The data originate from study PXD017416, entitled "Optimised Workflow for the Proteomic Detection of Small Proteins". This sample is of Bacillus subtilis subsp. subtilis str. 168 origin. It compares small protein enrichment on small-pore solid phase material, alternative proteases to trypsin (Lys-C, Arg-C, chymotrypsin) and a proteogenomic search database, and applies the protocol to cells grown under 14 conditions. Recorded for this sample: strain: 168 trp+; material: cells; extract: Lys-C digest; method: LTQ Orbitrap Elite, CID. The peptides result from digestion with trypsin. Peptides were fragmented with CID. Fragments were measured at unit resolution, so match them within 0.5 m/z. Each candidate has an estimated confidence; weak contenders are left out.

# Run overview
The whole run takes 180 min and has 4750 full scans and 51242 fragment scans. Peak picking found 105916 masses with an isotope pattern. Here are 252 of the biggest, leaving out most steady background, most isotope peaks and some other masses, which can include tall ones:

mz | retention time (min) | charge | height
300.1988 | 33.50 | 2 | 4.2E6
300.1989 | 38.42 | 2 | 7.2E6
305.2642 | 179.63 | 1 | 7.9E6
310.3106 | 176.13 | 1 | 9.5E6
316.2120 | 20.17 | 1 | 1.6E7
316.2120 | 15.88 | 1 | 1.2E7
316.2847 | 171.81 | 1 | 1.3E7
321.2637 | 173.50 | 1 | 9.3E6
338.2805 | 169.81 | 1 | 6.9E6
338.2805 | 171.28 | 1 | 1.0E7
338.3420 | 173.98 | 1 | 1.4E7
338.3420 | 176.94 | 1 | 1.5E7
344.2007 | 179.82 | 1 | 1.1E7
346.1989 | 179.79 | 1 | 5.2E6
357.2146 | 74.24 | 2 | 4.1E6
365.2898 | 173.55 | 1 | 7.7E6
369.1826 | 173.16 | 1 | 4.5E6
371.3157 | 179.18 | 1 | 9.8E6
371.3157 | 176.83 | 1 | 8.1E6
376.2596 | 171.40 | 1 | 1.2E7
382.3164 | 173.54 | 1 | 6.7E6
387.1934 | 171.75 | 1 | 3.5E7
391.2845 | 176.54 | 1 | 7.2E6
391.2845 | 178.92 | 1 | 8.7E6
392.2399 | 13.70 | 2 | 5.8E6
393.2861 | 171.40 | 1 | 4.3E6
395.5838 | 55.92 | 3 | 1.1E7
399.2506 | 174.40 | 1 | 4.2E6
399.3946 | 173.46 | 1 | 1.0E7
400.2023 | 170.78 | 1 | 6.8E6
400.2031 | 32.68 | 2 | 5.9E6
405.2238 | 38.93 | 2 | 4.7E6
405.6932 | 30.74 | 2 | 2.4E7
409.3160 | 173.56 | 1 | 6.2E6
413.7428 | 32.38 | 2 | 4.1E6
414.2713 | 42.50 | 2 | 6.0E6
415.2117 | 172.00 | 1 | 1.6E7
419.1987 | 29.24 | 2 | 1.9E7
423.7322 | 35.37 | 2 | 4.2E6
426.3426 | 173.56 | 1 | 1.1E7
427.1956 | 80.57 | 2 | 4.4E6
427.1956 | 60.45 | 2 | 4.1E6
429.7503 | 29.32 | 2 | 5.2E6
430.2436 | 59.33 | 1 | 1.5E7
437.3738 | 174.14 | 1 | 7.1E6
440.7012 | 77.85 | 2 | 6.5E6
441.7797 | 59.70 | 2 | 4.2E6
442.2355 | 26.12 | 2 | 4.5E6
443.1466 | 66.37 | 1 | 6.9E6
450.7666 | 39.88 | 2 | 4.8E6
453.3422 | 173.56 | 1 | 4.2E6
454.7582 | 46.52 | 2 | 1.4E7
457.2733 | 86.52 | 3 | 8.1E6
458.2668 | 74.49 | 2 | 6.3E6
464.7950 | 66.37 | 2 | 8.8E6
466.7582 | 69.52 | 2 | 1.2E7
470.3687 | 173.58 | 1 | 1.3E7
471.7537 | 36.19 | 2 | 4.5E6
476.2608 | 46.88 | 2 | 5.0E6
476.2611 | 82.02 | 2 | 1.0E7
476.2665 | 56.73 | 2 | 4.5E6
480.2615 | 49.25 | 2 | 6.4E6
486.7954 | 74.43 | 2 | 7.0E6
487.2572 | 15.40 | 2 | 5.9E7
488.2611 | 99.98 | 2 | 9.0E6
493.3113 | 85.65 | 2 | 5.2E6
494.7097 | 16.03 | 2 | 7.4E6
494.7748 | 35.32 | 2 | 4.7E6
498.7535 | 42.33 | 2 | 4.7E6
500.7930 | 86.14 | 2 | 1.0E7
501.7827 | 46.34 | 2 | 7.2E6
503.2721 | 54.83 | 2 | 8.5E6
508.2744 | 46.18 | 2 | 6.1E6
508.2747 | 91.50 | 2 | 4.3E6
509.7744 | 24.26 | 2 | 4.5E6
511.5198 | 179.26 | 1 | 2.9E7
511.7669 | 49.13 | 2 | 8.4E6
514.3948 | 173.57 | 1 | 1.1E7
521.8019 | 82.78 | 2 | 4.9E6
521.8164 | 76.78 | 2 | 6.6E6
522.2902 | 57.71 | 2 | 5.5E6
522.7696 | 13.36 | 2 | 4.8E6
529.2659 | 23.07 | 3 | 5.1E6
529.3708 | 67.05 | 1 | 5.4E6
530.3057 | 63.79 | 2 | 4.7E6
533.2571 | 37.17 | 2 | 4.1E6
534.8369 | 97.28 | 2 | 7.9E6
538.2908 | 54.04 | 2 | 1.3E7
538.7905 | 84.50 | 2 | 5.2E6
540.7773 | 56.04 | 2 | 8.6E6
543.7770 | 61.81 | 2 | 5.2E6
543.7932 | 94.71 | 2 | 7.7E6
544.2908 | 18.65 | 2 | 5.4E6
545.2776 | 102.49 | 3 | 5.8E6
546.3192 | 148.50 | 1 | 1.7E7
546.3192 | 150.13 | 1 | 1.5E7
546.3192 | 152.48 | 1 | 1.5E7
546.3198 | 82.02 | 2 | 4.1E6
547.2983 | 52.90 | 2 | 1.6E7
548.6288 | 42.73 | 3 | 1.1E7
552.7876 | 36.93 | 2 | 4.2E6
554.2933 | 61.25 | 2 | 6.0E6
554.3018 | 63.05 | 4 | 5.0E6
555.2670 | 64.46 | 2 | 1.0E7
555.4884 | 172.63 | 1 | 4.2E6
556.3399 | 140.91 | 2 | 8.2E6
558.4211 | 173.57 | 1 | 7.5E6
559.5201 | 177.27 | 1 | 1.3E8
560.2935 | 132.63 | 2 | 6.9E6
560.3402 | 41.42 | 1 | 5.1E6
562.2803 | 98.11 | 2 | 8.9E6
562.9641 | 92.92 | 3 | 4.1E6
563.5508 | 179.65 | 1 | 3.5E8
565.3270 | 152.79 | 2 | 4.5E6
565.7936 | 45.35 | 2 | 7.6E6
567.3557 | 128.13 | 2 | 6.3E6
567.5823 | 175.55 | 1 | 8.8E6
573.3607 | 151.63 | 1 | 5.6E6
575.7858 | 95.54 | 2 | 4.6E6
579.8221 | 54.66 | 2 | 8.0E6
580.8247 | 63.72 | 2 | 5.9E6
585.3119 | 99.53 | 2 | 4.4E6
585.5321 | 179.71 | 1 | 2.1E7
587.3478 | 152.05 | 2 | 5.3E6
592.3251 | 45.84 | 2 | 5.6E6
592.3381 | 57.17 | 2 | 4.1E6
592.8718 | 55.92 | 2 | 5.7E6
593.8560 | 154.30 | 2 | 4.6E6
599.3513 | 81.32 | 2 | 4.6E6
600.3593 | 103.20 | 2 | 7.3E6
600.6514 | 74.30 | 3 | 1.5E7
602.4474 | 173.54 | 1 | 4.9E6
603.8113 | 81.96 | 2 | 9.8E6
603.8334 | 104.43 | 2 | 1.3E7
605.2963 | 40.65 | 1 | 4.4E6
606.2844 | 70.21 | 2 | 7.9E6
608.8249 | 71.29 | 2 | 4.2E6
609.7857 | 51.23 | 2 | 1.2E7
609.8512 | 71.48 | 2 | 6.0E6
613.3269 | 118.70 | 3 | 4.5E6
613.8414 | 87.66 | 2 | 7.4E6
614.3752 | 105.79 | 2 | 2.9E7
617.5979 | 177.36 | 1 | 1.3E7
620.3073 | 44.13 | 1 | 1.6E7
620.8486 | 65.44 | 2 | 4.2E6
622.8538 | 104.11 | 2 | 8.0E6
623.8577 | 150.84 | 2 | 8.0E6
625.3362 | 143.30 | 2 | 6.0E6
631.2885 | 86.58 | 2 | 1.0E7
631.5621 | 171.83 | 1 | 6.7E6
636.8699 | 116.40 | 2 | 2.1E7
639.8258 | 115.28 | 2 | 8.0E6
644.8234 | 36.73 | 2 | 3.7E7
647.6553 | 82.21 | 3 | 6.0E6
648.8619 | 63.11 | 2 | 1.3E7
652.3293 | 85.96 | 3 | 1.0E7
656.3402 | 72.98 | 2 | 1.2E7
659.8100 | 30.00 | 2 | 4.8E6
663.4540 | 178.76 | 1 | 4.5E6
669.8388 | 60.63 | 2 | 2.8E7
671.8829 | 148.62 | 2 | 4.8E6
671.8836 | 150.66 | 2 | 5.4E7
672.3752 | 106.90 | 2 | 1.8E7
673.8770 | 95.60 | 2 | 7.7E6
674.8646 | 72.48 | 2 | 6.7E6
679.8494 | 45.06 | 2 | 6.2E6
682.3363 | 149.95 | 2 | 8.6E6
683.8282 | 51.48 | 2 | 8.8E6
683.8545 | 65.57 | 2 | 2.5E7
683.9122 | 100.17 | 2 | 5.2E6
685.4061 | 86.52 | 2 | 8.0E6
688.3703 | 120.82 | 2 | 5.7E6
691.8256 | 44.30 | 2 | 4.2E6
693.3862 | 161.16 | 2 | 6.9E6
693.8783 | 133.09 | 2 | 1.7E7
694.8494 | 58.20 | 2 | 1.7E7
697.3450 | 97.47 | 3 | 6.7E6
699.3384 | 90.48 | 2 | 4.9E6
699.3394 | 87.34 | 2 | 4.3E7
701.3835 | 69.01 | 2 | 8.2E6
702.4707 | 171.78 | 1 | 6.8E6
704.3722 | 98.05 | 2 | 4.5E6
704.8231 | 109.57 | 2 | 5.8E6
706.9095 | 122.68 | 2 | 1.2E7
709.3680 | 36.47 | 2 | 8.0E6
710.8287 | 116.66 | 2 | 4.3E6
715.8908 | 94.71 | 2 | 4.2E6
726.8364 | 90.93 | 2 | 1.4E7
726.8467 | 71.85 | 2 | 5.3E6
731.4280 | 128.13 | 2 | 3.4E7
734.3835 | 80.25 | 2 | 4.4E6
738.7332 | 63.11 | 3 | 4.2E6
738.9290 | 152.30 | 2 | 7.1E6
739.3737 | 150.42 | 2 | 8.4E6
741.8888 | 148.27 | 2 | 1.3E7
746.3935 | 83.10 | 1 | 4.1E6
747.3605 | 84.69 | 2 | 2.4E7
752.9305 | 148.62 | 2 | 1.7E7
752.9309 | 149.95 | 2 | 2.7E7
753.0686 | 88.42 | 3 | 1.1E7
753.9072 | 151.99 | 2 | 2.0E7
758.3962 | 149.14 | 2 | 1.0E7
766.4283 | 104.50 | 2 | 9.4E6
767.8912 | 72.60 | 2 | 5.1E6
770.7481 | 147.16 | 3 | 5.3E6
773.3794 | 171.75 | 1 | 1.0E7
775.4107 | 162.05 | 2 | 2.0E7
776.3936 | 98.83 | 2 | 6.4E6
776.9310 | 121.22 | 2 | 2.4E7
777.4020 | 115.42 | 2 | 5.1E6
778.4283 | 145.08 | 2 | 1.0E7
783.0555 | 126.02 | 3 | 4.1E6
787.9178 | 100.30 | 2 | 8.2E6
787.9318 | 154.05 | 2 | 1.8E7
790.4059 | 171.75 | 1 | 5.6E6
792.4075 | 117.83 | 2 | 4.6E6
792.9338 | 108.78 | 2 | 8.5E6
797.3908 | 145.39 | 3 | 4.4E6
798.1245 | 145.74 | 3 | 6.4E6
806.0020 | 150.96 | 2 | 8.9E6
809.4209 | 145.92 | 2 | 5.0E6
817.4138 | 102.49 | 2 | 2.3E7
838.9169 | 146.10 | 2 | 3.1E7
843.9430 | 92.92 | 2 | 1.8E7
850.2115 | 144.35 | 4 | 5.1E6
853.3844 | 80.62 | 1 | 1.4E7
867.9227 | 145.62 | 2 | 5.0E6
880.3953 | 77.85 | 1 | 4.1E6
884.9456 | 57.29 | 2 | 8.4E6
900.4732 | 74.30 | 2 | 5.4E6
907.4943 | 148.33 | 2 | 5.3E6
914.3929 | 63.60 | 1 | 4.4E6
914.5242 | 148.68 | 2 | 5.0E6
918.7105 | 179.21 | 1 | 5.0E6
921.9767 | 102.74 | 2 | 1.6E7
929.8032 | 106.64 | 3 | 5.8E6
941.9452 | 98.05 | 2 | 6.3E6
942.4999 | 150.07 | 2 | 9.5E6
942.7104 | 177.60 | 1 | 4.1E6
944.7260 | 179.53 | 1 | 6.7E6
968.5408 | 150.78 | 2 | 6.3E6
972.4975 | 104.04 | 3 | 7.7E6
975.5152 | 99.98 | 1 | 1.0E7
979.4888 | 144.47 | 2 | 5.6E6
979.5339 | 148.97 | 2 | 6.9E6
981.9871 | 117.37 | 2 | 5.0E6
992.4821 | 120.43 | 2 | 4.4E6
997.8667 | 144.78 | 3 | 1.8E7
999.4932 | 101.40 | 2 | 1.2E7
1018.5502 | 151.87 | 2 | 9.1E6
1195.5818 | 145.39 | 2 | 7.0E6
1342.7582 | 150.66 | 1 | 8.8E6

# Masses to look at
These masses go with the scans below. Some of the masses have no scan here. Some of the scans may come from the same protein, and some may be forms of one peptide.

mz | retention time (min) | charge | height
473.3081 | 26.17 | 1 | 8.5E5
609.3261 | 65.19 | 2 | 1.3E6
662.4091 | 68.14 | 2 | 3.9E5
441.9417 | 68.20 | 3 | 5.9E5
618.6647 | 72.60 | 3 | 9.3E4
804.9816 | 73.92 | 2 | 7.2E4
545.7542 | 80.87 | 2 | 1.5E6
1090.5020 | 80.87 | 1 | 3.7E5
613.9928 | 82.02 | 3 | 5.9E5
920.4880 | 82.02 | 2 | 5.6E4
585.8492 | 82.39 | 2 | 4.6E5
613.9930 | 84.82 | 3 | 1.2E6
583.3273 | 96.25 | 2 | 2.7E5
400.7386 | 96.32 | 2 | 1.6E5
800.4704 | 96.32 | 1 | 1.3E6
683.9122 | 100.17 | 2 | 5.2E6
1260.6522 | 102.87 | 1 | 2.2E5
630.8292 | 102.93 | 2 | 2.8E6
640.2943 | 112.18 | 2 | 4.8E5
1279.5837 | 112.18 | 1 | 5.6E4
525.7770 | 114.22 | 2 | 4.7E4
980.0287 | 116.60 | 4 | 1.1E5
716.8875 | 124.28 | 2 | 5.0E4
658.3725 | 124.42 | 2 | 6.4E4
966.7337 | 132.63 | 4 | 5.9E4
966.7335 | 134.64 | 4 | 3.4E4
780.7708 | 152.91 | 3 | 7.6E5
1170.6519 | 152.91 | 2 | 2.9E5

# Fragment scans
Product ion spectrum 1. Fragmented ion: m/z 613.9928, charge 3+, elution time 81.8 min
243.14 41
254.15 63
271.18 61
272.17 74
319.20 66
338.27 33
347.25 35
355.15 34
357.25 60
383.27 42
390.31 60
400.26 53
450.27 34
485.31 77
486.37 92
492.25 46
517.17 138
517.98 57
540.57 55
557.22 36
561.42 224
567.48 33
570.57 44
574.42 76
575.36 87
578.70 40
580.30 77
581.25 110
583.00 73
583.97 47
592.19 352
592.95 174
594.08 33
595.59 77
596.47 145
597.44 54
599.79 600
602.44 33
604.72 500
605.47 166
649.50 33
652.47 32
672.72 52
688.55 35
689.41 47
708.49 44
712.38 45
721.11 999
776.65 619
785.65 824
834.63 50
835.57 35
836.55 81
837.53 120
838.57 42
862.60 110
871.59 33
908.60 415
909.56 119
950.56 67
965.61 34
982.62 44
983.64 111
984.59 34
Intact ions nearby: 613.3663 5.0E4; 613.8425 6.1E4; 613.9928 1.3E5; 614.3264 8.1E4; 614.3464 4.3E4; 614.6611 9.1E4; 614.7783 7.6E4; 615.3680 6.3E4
Peak identities: 243.14 = a2; 254.15 = b2-17; 271.18 = b2; 400.26 = b3; 450.27 = y3; 567.48 = y8^2; 596.47 = y4-17; 597.44 = y4-17+i; 689.41 = b6-18; 712.38 = y5; 721.11 = y11^2; 785.65 = y12^2; 836.55 = b7; 965.61 = b8
Possible peptides:
1) (carb)-VKEPLPEEYVYFRK [0.60]
2) VK(carb)EPLPEEYVYFRK [0.25]
Protein: Alanine dehydrogenase (ald, Q08352)

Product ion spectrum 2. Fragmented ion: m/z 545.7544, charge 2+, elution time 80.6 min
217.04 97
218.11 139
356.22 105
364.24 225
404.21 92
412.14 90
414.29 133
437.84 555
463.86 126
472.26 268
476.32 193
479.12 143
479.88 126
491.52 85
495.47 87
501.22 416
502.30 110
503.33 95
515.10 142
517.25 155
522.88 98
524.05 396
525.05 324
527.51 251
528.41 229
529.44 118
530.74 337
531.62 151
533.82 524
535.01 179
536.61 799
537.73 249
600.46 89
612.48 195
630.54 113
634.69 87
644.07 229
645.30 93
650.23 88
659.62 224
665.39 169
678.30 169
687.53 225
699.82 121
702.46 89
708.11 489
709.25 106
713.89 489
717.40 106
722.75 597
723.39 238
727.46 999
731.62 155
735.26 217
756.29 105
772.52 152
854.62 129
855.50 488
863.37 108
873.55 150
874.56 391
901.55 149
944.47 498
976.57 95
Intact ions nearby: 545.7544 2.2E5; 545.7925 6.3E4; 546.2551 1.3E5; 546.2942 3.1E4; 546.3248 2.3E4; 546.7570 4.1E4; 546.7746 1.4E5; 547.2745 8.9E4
Peak identities: 218.11 = y3; 356.22 = b3; 404.21 = y5; 536.61 = prec-18^2; 600.46 = b5; 735.26 = y8; 756.29 = b7-18; 855.50 = b8-18; 863.37 = y9; 873.55 = b8; 944.47 = b9; 976.57 = y10
Possible peptides:
1) (carb)-ALQDESSVAGA [0.85]
Protein: Alanine dehydrogenase (ald, Q08352)

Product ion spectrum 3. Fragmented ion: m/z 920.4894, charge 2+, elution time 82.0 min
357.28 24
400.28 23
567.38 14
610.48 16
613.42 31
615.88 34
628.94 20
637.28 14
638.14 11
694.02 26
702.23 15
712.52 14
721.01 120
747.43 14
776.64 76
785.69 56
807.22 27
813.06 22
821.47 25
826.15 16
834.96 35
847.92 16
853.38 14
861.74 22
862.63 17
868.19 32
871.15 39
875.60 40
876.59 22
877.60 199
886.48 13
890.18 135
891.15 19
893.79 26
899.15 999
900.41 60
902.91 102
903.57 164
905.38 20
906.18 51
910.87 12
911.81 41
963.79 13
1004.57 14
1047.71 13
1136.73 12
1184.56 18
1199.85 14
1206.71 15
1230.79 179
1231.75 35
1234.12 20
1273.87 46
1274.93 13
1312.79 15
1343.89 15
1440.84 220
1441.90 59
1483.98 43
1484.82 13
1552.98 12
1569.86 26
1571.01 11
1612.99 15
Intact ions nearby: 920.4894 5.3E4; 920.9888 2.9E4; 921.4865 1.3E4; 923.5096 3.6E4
Peak identities: 400.28 = b3; 613.42 = y4; 615.88 = y9^2; 721.01 = y11^2; 776.64 = y12-18^2; 785.69 = y12^2; 875.60 = y6; 876.59 = y6+i; 911.81 = prec-18^2; 1230.79 = y9; 1231.75 = y9+i; 1440.84 = y11; 1441.90 = y11+i; 1569.86 = y12; 1571.01 = y12+i
Possible peptides:
1) (carb)-VKEPLPEEYVYFRK [0.60]
2) VK(carb)EPLPEEYVYFRK [0.25]
Protein: Alanine dehydrogenase (ald, Q08352)

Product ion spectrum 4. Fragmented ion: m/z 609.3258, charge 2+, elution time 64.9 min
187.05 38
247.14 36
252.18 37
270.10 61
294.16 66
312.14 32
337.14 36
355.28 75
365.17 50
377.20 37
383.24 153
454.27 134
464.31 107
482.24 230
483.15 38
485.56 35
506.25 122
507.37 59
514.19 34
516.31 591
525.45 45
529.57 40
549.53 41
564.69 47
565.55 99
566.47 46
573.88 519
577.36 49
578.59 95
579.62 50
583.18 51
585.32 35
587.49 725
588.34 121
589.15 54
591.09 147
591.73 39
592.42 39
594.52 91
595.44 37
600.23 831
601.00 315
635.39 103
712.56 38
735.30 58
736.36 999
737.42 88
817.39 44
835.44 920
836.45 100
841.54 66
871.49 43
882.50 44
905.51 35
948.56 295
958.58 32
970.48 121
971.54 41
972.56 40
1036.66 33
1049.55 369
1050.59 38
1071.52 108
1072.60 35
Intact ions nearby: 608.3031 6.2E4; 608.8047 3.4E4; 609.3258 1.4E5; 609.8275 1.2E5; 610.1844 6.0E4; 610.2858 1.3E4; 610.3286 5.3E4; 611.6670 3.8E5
Peak identities: 252.18 = b3-18; 270.10 = b3; 355.28 = a4; 365.17 = b4-18; 377.20 = y3; 383.24 = b4; 454.27 = a5; 464.31 = b5-18; 482.24 = b5; 483.15 = b5+i; 506.25 = y4; 516.31 = y9-18^2; 525.45 = y9^2; 573.88 = y10^2; 600.23 = prec-18^2; 635.39 = y5; 736.36 = y6; 737.42 = y6+i; 817.39 = y7-18; 835.44 = y7; 836.45 = y7+i; 841.54 = b8; 948.56 = y8; 1049.55 = y9; 1050.59 = y9+i; 1071.52 = b10; 1072.60 = b10+i
Possible peptides:
1) APTLVTEEMVK [0.99]
Protein: Alanine dehydrogenase (ald, Q08352)

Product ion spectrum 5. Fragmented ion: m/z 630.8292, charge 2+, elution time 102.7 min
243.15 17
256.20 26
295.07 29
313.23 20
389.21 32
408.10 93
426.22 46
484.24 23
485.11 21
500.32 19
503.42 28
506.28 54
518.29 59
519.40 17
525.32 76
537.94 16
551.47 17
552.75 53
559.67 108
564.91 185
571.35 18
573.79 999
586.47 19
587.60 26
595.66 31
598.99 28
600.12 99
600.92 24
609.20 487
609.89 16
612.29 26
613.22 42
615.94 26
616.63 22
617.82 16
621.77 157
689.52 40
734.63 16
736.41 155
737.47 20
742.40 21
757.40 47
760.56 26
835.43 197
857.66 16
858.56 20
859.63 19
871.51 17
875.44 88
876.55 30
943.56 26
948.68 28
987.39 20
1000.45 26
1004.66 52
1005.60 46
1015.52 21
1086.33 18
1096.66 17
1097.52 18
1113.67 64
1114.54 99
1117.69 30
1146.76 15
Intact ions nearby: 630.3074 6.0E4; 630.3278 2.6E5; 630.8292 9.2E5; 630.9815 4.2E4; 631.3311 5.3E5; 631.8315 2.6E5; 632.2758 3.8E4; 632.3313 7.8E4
Compared with scan 4, this peptide measures about 43.01 Da heavier. Shared peaks include scan 4's y4, y6, y7 and y10^2. Moved by the same mass: that scan's b4 to 426.22, b5 to 525.32, b10 to 1114.54.
Peak identities: 295.07 = b3-18; 408.10 = b4-18; 426.22 = b4; 506.28 = y4; 525.32 = b5; 564.91 = y10-18^2; 573.79 = y10^2; 621.77 = prec-18^2; 736.41 = y6; 835.43 = y7; 1015.52 = b9; 1114.54 = b10
Possible peptides:
1) (carb)-APTLVTEEMVK [0.90]
Protein: Alanine dehydrogenase (ald, Q08352)

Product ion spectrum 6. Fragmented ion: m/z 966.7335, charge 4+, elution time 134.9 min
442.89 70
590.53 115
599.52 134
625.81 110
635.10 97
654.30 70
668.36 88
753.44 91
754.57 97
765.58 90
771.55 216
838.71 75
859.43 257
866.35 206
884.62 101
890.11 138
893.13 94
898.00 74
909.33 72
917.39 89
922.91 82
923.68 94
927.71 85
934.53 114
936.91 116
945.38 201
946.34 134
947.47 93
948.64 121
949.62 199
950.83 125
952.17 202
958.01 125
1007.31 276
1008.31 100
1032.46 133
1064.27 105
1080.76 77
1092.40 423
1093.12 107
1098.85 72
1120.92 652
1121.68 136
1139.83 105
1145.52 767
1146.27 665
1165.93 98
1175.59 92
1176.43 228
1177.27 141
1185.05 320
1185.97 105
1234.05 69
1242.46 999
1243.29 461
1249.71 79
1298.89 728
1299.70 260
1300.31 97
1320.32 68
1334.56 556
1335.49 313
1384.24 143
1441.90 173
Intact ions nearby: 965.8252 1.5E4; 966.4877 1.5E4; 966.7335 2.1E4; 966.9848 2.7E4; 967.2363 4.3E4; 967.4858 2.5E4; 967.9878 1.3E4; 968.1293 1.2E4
Peak identities: 442.89 = b8^2; 599.52 = b11^2; 635.10 = b12^2; 654.30 = b6-18; 753.44 = b7-18; 765.58 = y6; 771.55 = b7; 866.35 = y23^3 or b8-18; 884.62 = b8; 890.11 = y24^3; 893.13 = y15^2; 922.91 = y25^3; 1007.31 = y17^2; 1092.40 = y19^2; 1120.92 = y20^2; 1145.52 = y32^3; 1185.05 = y21^2; 1242.46 = y22^2; 1298.89 = y23^2; 1334.56 = y24^2
Possible peptides:
1) (carb)-QMKPGSVIVDVAIDQGGIVETVDHITTHDQPTYEK [0.25]
2) QMK(carb)PGSVIVDVAIDQGGIVETVDHITTHDQPTYEK [0.05]
Protein: Alanine dehydrogenase (ald, Q08352), if the peptide is right

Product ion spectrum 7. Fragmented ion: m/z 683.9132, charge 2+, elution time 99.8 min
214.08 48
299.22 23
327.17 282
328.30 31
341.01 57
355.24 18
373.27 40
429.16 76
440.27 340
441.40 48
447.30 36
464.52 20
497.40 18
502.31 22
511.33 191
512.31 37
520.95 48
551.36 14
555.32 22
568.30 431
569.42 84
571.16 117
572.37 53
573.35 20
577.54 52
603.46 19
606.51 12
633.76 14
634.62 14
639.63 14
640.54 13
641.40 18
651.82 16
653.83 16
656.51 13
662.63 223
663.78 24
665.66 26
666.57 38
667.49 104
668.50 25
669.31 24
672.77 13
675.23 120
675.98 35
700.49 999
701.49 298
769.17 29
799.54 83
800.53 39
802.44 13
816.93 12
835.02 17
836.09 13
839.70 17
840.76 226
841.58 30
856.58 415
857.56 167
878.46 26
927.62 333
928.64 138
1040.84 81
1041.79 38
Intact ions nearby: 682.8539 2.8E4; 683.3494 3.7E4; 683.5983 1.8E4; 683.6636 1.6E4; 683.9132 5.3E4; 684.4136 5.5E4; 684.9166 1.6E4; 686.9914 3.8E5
Peak identities: 214.08 = b2; 299.22 = a3; 327.17 = b3; 440.27 = b4; 441.40 = b4+i; 447.30 = y4; 511.33 = b5; 512.31 = b5+i; 520.95 = y11^2; 568.30 = b6; 569.42 = b6+i; 577.54 = y12^2; 667.49 = b7; 668.50 = b7+i; 675.23 = prec-18^2; 700.49 = y7; 701.49 = y7+i; 799.54 = y8; 800.53 = y8+i; 856.58 = y9; 857.56 = y9+i; 927.62 = y10; 928.64 = y10+i; 1040.84 = y11; 1041.79 = y11+i
Possible peptides:
1) (carb)-GILLAGVPGVSRGK [0.90]
Protein: Alanine dehydrogenase (ald, Q08352)

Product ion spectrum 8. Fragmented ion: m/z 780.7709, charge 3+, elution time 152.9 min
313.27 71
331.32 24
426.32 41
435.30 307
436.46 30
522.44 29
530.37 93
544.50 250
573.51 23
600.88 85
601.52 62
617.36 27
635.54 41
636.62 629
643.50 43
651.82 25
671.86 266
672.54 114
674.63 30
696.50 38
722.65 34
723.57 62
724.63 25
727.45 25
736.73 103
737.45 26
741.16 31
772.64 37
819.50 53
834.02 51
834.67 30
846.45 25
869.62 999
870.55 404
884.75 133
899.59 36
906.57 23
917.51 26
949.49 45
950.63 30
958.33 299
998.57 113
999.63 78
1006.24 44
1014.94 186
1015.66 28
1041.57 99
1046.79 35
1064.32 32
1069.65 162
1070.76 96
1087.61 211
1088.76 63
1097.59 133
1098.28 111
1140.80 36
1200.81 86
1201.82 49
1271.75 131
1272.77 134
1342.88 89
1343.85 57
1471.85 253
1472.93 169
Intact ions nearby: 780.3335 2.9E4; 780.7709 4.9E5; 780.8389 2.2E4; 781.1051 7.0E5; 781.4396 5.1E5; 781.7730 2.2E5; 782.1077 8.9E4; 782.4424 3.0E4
Peak identities: 331.32 = y3; 426.32 = b4; 435.30 = y8^2; 530.37 = y5; 544.50 = b9^2; 573.51 = b5; 600.88 = b10^2; 636.62 = b11^2; 643.50 = y6; 671.86 = b12^2; 727.45 = b13-18^2; 736.73 = b13^2; 772.64 = y7; 819.50 = b7-18; 834.02 = y15^2; 869.62 = y8; 870.55 = y8+i; 884.75 = y16^2; 950.63 = b8; 958.33 = y17^2; 998.57 = y9; 999.63 = y9+i; 1014.94 = y18^2; 1064.32 = y19^2; 1069.65 = y10; 1070.76 = y10+i; 1087.61 = b9; 1097.59 = b20^2; 1140.80 = y11; 1200.81 = b10; 1201.82 = b10+i; 1271.75 = b11; 1342.88 = b12; 1343.85 = b12+i; 1471.85 = b13; 1472.93 = b13+i
Possible peptides:
1) (carb)-GLVLFTYLHLAAEPELAQALK [0.85]
Protein: Alanine dehydrogenase (ald, Q08352)

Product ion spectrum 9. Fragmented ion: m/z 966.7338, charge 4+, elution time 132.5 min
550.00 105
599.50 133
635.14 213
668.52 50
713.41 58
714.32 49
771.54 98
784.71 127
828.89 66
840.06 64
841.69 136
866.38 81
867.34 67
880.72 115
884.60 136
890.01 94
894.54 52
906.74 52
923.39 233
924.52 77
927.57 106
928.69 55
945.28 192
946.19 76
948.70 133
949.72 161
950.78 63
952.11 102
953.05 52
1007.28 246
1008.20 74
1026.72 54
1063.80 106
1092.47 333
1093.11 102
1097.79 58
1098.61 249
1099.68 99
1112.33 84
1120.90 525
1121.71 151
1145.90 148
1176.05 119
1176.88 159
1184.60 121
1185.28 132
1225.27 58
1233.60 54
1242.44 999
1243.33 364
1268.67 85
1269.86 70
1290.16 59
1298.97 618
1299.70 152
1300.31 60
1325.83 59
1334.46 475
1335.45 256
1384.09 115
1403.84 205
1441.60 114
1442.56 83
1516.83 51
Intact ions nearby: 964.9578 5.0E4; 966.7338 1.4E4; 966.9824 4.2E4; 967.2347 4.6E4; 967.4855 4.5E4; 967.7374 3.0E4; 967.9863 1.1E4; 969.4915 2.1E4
Peak identities: none made
Possible peptides: no reliable match

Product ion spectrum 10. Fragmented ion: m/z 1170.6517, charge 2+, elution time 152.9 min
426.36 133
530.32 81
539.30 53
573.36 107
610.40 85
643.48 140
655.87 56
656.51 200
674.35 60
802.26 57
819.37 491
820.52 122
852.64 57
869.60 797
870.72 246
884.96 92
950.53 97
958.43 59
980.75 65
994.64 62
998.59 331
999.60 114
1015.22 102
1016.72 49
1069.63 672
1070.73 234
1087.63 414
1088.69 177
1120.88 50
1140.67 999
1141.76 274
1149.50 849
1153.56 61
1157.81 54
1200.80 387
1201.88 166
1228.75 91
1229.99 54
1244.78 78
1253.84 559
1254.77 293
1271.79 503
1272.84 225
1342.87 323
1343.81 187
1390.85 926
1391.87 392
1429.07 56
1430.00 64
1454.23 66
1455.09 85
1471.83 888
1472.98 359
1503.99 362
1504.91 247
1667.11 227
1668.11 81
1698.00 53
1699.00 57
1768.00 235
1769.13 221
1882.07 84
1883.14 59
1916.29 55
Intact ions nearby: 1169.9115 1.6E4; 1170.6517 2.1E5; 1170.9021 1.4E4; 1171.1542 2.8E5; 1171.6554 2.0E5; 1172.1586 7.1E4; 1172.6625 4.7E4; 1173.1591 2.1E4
Same neutral mass as scan 8, at another charge and at about the same time. Recurring here: that scan's y5, y6, y8, y9, y10, y11, y16^2 and y17^2.
Peak identities: 426.36 = b4; 530.32 = y5; 573.36 = b5; 643.48 = y6; 656.51 = b6-18; 674.35 = b6; 852.64 = y8-17; 869.60 = y8; 870.72 = y8+i; 884.96 = y16^2; 950.53 = b8; 958.43 = y17^2; 980.75 = y9-18; 998.59 = y9; 999.60 = y9+i; 1069.63 = y10; 1070.73 = y10+i; 1087.63 = b9; 1088.69 = b9+i; 1120.88 = y20^2; 1140.67 = y11; 1141.76 = y11+i; 1200.80 = b10; 1201.88 = b10+i; 1253.84 = y12; 1254.77 = y12+i; 1271.79 = b11; 1272.84 = b11+i; 1342.87 = b12; 1343.81 = b12+i; 1390.85 = y13; 1391.87 = y13+i; 1471.83 = b13; 1472.98 = b13+i; 1503.99 = y14; 1504.91 = y14+i; 1667.11 = y15; 1668.11 = y15+i; 1698.00 = b15; 1699.00 = b15+i; 1768.00 = y16; 1769.13 = y16+i; 1882.07 = b17; 1883.14 = b17+i
Possible peptides:
1) (carb)-GLVLFTYLHLAAEPELAQALK [0.60]
Protein: Alanine dehydrogenase (ald, Q08352), if the peptide is right

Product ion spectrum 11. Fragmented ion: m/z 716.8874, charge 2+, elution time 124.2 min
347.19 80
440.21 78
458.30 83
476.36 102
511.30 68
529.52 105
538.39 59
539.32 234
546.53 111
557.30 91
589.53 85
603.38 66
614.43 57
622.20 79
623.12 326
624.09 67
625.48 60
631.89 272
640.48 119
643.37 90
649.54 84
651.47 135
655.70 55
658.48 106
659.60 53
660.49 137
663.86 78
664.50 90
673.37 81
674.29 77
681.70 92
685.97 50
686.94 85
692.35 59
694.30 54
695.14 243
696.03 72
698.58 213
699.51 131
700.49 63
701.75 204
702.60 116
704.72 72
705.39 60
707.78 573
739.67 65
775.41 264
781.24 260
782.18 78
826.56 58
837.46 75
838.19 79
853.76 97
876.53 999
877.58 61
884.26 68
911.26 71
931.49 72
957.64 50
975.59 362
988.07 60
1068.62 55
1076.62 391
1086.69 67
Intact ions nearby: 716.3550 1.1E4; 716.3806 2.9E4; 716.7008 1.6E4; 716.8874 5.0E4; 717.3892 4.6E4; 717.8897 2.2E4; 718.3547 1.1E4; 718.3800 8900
Peak identities: 347.19 = y3; 440.21 = b4-18; 458.30 = b4; 476.36 = y4; 539.32 = b5-18; 557.30 = b5; 589.53 = y5; 623.12 = y11-18^2; 631.89 = y11^2; 640.48 = b6-18; 643.37 = y6-17; 658.48 = b6; 659.60 = b6+i; 660.49 = y6; 707.78 = prec-18^2; 775.41 = y7; 826.56 = b8-18; 876.53 = y8; 877.58 = y8+i; 975.59 = y9; 1068.62 = b10-18; 1076.62 = y10; 1086.69 = b10
Possible peptides:
1) LGWTVTDALESIK [0.99]
Protein: Uncharacterized metallophosphoesterase YunD (yunD, O32133)

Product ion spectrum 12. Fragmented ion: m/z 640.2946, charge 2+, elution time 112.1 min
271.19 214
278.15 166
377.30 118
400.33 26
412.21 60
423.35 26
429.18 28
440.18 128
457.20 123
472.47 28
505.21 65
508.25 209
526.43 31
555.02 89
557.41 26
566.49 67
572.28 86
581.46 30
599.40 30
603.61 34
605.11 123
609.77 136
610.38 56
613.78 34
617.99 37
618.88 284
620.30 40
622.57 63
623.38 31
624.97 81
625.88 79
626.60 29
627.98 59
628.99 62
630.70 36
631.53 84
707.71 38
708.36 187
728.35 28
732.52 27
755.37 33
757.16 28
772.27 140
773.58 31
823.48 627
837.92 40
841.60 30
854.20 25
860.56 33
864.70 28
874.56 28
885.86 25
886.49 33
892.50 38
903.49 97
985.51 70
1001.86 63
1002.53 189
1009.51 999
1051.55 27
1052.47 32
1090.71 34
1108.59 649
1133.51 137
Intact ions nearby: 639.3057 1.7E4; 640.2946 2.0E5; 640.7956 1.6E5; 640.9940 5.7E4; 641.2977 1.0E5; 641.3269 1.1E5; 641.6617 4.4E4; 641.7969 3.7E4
Peak identities: 271.19 = b2; 278.15 = y2; 377.30 = y3; 412.21 = y7^2; 429.18 = a3; 440.18 = b3-17; 457.20 = b3; 508.25 = y4; 555.02 = y9^2; 572.28 = b4; 620.30 = y5-17; 631.53 = prec-18^2; 708.36 = y6; 755.37 = b6-17; 772.27 = b6; 823.48 = y7; 903.49 = b7; 985.51 = b8-17; 1002.53 = b8; 1009.51 = y8; 1108.59 = y9; 1133.51 = b9
Possible peptides:
1) (carb)-QVWDAEMVMK [0.85]
Protein: Alanine dehydrogenase (ald, Q08352)

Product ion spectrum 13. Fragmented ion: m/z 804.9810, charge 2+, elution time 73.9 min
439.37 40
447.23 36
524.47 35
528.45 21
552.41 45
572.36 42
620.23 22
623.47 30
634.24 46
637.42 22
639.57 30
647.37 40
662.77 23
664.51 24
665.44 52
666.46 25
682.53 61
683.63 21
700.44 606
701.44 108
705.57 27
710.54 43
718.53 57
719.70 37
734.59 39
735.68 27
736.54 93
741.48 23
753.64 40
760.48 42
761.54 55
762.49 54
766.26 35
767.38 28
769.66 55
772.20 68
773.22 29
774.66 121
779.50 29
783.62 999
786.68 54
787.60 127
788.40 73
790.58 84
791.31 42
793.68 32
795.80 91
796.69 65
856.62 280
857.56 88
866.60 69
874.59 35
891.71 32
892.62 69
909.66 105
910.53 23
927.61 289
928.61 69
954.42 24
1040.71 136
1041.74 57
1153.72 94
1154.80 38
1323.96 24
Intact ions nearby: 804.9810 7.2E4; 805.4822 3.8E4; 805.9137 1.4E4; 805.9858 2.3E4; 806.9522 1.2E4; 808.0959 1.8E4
Compared with scan 7, the neutral mass is about 242.14 Da heavier. Recurring here: scan 7's y7, y9, y10 and y11. Moved by the same mass: that scan's b5 to 753.64 (b8 here), b7 to 909.66 (b10 here).
Peak identities: 439.37 = b5-17; 528.45 = y5-18; 552.41 = b6-17; 664.51 = b7-18; 665.44 = b7-17; 666.46 = b7-17+i; 700.44 = y7; 701.44 = y7+i; 736.54 = b8-17; 753.64 = b8; 856.62 = y9; 857.56 = y9+i; 891.71 = b10-18; 892.62 = b10-17; 909.66 = b10; 927.61 = y10; 928.61 = y10+i; 1040.71 = y11; 1041.74 = y11+i; 1153.72 = y12; 1154.80 = y12+i; 1323.96 = y14
Possible peptides:
1) (carb)-GGKGILLAGVPGVSRGK [0.50]
2) GGK(carb)GILLAGVPGVSRGK [0.30]
Protein: Alanine dehydrogenase (ald, Q08352)

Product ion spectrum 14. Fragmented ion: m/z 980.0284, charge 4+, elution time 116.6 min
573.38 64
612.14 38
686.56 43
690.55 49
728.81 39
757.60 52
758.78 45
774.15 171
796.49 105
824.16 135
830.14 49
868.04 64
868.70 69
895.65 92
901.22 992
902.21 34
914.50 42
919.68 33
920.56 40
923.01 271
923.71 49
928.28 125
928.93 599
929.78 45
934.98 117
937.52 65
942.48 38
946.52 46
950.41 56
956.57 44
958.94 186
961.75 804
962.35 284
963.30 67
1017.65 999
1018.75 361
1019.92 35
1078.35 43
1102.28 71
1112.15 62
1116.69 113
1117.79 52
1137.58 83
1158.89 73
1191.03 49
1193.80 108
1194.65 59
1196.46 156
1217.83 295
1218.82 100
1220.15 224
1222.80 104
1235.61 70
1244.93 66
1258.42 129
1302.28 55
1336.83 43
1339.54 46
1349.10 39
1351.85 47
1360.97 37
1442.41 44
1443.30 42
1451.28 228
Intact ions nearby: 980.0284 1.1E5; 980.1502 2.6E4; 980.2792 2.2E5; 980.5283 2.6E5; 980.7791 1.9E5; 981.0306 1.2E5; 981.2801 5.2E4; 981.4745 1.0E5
Peak identities: 686.56 = y6; 757.60 = y7; 774.15 = b15^2; 796.49 = b23^3; 920.56 = y8; 934.98 = b27^3; 1017.65 = y9; 1018.75 = y9+i; 1116.69 = y10; 1117.79 = y10+i; 1137.58 = b22^2 or y21^2; 1193.80 = b23^2; 1196.46 = b34^3; 1217.83 = y11; 1218.82 = y11+i; 1222.80 = b11
Possible peptides:
1) (carb)-HGVVHYAVANMPGAVPRTSTIALTNVTVPYALQIANK [0.35]
Protein: Alanine dehydrogenase (ald, Q08352), if the peptide is right

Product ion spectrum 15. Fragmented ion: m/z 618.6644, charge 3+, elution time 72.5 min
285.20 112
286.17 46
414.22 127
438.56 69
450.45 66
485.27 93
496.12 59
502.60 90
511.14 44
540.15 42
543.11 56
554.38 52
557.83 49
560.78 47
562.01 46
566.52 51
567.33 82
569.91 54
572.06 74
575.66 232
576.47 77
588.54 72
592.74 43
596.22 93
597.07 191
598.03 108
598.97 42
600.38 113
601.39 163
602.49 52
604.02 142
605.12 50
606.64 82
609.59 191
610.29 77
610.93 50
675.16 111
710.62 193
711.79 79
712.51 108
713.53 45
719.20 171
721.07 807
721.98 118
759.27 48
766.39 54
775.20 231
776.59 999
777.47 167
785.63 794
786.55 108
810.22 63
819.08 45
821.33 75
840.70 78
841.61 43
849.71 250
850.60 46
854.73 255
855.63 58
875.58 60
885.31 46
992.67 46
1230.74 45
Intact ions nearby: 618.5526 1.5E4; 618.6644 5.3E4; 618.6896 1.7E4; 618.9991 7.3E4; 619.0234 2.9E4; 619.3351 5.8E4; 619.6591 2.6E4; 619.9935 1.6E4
Peak identities: 285.20 = b2; 414.22 = b3; 450.45 = y3; 502.60 = y7^2; 511.14 = b4; 567.33 = y8^2; 572.06 = b9^2; 596.22 = y4-17 or a5; 712.51 = y5; 713.53 = y5+i; 721.07 = y11^2; 776.59 = b12^2; 785.63 = y12^2; 849.71 = y13^2; 854.73 = b13^2; 875.58 = y6; 1230.74 = y9
Possible peptides:
1) (cam)-VKEPLPEEYVYFRK [0.85]
Protein: Alanine dehydrogenase (ald, Q08352)

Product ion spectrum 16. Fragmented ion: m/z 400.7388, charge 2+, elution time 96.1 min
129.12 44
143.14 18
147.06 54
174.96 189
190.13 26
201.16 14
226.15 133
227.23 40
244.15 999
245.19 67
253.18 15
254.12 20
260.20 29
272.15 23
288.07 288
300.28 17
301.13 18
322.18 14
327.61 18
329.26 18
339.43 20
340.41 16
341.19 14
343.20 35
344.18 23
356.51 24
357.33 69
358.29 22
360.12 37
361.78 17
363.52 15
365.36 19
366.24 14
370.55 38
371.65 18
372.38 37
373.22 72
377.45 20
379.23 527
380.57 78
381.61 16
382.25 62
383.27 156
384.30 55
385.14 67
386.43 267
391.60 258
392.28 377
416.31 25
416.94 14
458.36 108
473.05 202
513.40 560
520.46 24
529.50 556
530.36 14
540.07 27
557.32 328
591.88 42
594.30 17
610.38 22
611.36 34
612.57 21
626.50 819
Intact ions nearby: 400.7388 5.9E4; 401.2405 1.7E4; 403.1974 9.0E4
Peak identities: 129.12 = y1-18; 174.96 = b1; 226.15 = y2-18; 244.15 = y2; 260.20 = a2; 288.07 = b2; 343.20 = y3; 373.22 = a3; 383.27 = b3-18 or y4-17; 391.60 = prec-18^2; 458.36 = b4; 513.40 = y5; 557.32 = b5; 626.50 = y6
Possible peptides:
1) (carb)-MIIGVPK [0.85]
Protein: Alanine dehydrogenase (ald, Q08352)

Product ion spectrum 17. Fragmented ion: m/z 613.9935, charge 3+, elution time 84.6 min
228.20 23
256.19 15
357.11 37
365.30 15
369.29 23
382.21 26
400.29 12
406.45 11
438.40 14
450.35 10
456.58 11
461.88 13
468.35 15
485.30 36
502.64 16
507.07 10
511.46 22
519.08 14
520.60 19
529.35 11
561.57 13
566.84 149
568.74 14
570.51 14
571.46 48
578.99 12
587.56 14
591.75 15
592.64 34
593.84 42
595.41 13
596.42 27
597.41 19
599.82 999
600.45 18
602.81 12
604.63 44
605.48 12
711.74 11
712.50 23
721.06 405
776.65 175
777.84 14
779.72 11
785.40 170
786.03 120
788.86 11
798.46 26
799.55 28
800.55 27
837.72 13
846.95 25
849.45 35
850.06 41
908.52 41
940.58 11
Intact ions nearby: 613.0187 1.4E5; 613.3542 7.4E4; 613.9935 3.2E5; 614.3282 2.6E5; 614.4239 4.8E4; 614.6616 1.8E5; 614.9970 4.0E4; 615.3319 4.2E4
Against scan 15, this peptide measures about 14.01 Da lighter. Recurring here: that scan's y5, y11^2, y12^2 and y13^2.
Peak identities: 382.21 = b3-18; 566.84 = y13^3; 596.42 = y4-17; 712.50 = y5; 721.06 = y11^2; 776.65 = y12-18^2; 785.40 = y12^2; 849.45 = y13^2
Possible peptides:
1) (carb)-VKEPLPEEYVYFRK [0.80]
Protein: Alanine dehydrogenase (ald, Q08352), if the peptide is right

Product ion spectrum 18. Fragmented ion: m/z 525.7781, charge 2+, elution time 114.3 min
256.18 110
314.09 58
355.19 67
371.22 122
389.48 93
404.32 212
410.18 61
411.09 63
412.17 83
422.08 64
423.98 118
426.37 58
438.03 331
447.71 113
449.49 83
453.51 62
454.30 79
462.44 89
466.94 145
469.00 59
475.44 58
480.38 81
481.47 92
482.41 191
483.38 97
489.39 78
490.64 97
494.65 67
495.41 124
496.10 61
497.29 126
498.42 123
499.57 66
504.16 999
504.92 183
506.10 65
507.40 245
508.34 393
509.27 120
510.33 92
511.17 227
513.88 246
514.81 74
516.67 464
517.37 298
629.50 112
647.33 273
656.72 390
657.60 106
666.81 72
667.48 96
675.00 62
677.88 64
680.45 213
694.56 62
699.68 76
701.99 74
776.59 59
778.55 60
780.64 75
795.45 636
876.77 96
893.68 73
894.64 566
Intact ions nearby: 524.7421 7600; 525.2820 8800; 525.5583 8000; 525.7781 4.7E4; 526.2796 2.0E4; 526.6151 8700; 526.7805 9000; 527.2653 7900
Peak identities: 256.18 = b2; 371.22 = b3; 404.32 = y3; 516.67 = prec-18^2; 517.37 = y4; 647.33 = b5; 680.45 = y5; 776.59 = b6; 795.45 = y6; 894.64 = y7
Possible peptides:
1) (carb)-IVDYIEQK [0.80]
Protein: Uncharacterized metallophosphoesterase YunD (yunD, O32133), if the peptide is right

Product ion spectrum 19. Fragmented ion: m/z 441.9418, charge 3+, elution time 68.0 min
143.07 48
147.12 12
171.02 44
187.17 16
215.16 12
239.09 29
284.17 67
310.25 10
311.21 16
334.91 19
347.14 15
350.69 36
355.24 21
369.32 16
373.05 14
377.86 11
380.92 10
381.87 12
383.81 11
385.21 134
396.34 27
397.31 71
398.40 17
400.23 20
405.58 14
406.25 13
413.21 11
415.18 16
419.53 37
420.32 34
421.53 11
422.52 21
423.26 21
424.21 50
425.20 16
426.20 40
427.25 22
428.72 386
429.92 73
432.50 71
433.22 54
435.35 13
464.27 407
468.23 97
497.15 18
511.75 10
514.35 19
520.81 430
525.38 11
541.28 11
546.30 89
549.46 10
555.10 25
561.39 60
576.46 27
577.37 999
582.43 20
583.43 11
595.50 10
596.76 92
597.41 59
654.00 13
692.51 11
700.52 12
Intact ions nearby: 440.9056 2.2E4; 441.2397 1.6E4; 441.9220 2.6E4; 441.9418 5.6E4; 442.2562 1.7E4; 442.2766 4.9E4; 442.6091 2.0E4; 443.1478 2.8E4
Against scan 7, this peptide measures about 43.01 Da lighter. The peaks in common include scan 7's y11^2 and y12^2. Shifted by that mass: scan 7's b2 to 171.02, b3 to 284.17, b4 to 397.31, b5 to 468.23.
Peak identities: 143.07 = a2; 171.02 = b2; 284.17 = b3; 350.69 = y7^2; 385.21 = y12^3; 397.31 = b4; 398.40 = b4+i; 428.72 = y9^2; 464.27 = y10^2; 468.23 = b5; 520.81 = y11^2; 546.30 = y5; 577.37 = y12^2
Possible peptides:
1) GILLAGVPGVSRGK [0.99]
Protein: Alanine dehydrogenase (ald, Q08352)

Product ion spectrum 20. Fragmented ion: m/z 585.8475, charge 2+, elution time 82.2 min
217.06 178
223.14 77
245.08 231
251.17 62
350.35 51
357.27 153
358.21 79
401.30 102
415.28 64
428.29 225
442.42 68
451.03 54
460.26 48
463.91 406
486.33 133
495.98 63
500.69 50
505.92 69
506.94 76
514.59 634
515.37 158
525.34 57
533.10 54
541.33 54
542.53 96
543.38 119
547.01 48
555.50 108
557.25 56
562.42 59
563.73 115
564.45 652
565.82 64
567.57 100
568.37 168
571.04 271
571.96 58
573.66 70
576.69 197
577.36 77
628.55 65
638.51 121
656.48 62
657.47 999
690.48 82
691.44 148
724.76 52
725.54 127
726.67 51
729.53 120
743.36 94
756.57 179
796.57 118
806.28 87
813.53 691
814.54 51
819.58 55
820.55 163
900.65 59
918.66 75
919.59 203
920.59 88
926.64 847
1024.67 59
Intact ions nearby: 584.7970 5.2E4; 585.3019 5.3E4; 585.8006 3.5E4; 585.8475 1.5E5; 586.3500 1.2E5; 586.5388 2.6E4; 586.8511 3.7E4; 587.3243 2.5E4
Peak identities: 217.06 = a2; 245.08 = b2; 415.28 = b4; 463.91 = y8^2; 486.33 = a5; 543.38 = y4-17; 657.47 = y5; 756.57 = y6; 796.57 = y7-17; 813.53 = y7; 814.54 = y7+i; 926.64 = y8; 1024.67 = b9
Possible peptides:
1) MIIGVPK(carb)EIK [0.85]
Protein: Alanine dehydrogenase (ald, Q08352)

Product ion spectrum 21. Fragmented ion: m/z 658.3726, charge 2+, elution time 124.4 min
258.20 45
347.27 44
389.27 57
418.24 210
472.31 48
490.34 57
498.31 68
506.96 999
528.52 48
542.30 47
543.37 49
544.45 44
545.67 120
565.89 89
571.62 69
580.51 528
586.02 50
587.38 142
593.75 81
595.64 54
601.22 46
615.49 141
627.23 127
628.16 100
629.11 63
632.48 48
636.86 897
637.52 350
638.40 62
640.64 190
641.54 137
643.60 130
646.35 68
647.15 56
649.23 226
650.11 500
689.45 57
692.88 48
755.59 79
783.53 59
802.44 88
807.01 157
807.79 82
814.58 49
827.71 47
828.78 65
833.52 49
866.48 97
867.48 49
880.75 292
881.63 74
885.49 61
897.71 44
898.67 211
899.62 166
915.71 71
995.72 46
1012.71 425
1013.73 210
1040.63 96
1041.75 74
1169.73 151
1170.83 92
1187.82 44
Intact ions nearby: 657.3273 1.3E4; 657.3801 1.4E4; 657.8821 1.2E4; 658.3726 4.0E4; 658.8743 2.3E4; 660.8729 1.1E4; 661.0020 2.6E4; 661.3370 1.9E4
Peak identities: 347.27 = y3; 418.24 = y4; 506.96 = y9^2; 580.51 = y10^2; 627.23 = b5; 649.23 = prec-18^2; 689.45 = y6; 755.59 = a6; 783.53 = b6; 802.44 = y7; 880.75 = b7-18; 897.71 = y8-18; 898.67 = b7; 915.71 = y8; 995.72 = y9-17; 1012.71 = y9; 1013.73 = y9+i; 1040.63 = b9; 1041.75 = b9+i; 1169.73 = b10; 1170.83 = b10+i
Possible peptides:
1) (carb)-LFPLIRDAAEK [0.85]
Protein: Uncharacterized metallophosphoesterase YunD (yunD, O32133)

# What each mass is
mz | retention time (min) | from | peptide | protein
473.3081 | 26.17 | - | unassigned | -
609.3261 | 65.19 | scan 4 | APTLVTEEMVK | ald
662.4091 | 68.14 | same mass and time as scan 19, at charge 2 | GILLAGVPGVSRGK | ald
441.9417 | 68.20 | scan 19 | GILLAGVPGVSRGK | ald
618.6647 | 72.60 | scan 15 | (cam)-VKEPLPEEYVYFRK | ald
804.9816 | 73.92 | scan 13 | (carb)-GGKGILLAGVPGVSRGK (site uncertain) | ald
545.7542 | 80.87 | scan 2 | (carb)-ALQDESSVAGA | ald
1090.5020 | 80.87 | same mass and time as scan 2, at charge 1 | (carb)-ALQDESSVAGA | ald
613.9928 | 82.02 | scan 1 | (carb)-VKEPLPEEYVYFRK (site uncertain) | ald
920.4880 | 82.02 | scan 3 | (carb)-VKEPLPEEYVYFRK (site uncertain) | ald
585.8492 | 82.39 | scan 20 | MIIGVPK(carb)EIK | ald
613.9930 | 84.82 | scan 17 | (carb)-VKEPLPEEYVYFRK (uncertain) | ald, if the peptide is right
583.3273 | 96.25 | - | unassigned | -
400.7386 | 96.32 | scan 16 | (carb)-MIIGVPK | ald
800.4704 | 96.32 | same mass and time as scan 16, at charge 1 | (carb)-MIIGVPK | ald
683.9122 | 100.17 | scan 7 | (carb)-GILLAGVPGVSRGK | ald
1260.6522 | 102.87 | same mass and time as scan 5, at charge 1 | (carb)-APTLVTEEMVK | ald
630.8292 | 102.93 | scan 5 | (carb)-APTLVTEEMVK | ald
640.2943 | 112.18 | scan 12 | (carb)-QVWDAEMVMK | ald
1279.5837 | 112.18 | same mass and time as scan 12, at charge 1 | (carb)-QVWDAEMVMK | ald
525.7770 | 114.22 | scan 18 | (carb)-IVDYIEQK (uncertain) | yunD, if the peptide is right
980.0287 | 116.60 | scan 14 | (carb)-HGVVHYAVANMPGAVPRTSTIALTNVTVPYALQIANK (only a guess) | ald, if the peptide is right
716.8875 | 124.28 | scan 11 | LGWTVTDALESIK | yunD
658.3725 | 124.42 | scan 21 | (carb)-LFPLIRDAAEK | yunD
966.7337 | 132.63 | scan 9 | unassigned | -
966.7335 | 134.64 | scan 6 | (carb)-QMKPGSVIVDVAIDQGGIVETVDHITTHDQPTYEK (only a guess) | ald, if the peptide is right
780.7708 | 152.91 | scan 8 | (carb)-GLVLFTYLHLAAEPELAQALK | ald
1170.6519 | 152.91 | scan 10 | (carb)-GLVLFTYLHLAAEPELAQALK (uncertain) | ald, if the peptide is right

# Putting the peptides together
- Scans 1, 2, 3, 4, 5, 7, 8, 12, 13, 15, 16, 19 and 20: 9 peptides of Alanine dehydrogenase (ald, Q08352). These scans cover residues 1-10, 63-107, 152-168, 244-254 and 368-378 of its 378 residues. Scans 6, 10, 14 and 17 may belong here too.
- Scans 11 and 21: 2 peptides of Uncharacterized metallophosphoesterase YunD (yunD, O32133). These scans cover residues 149-161 and 434-444 of its 462 residues. Scan 18 may belong here too.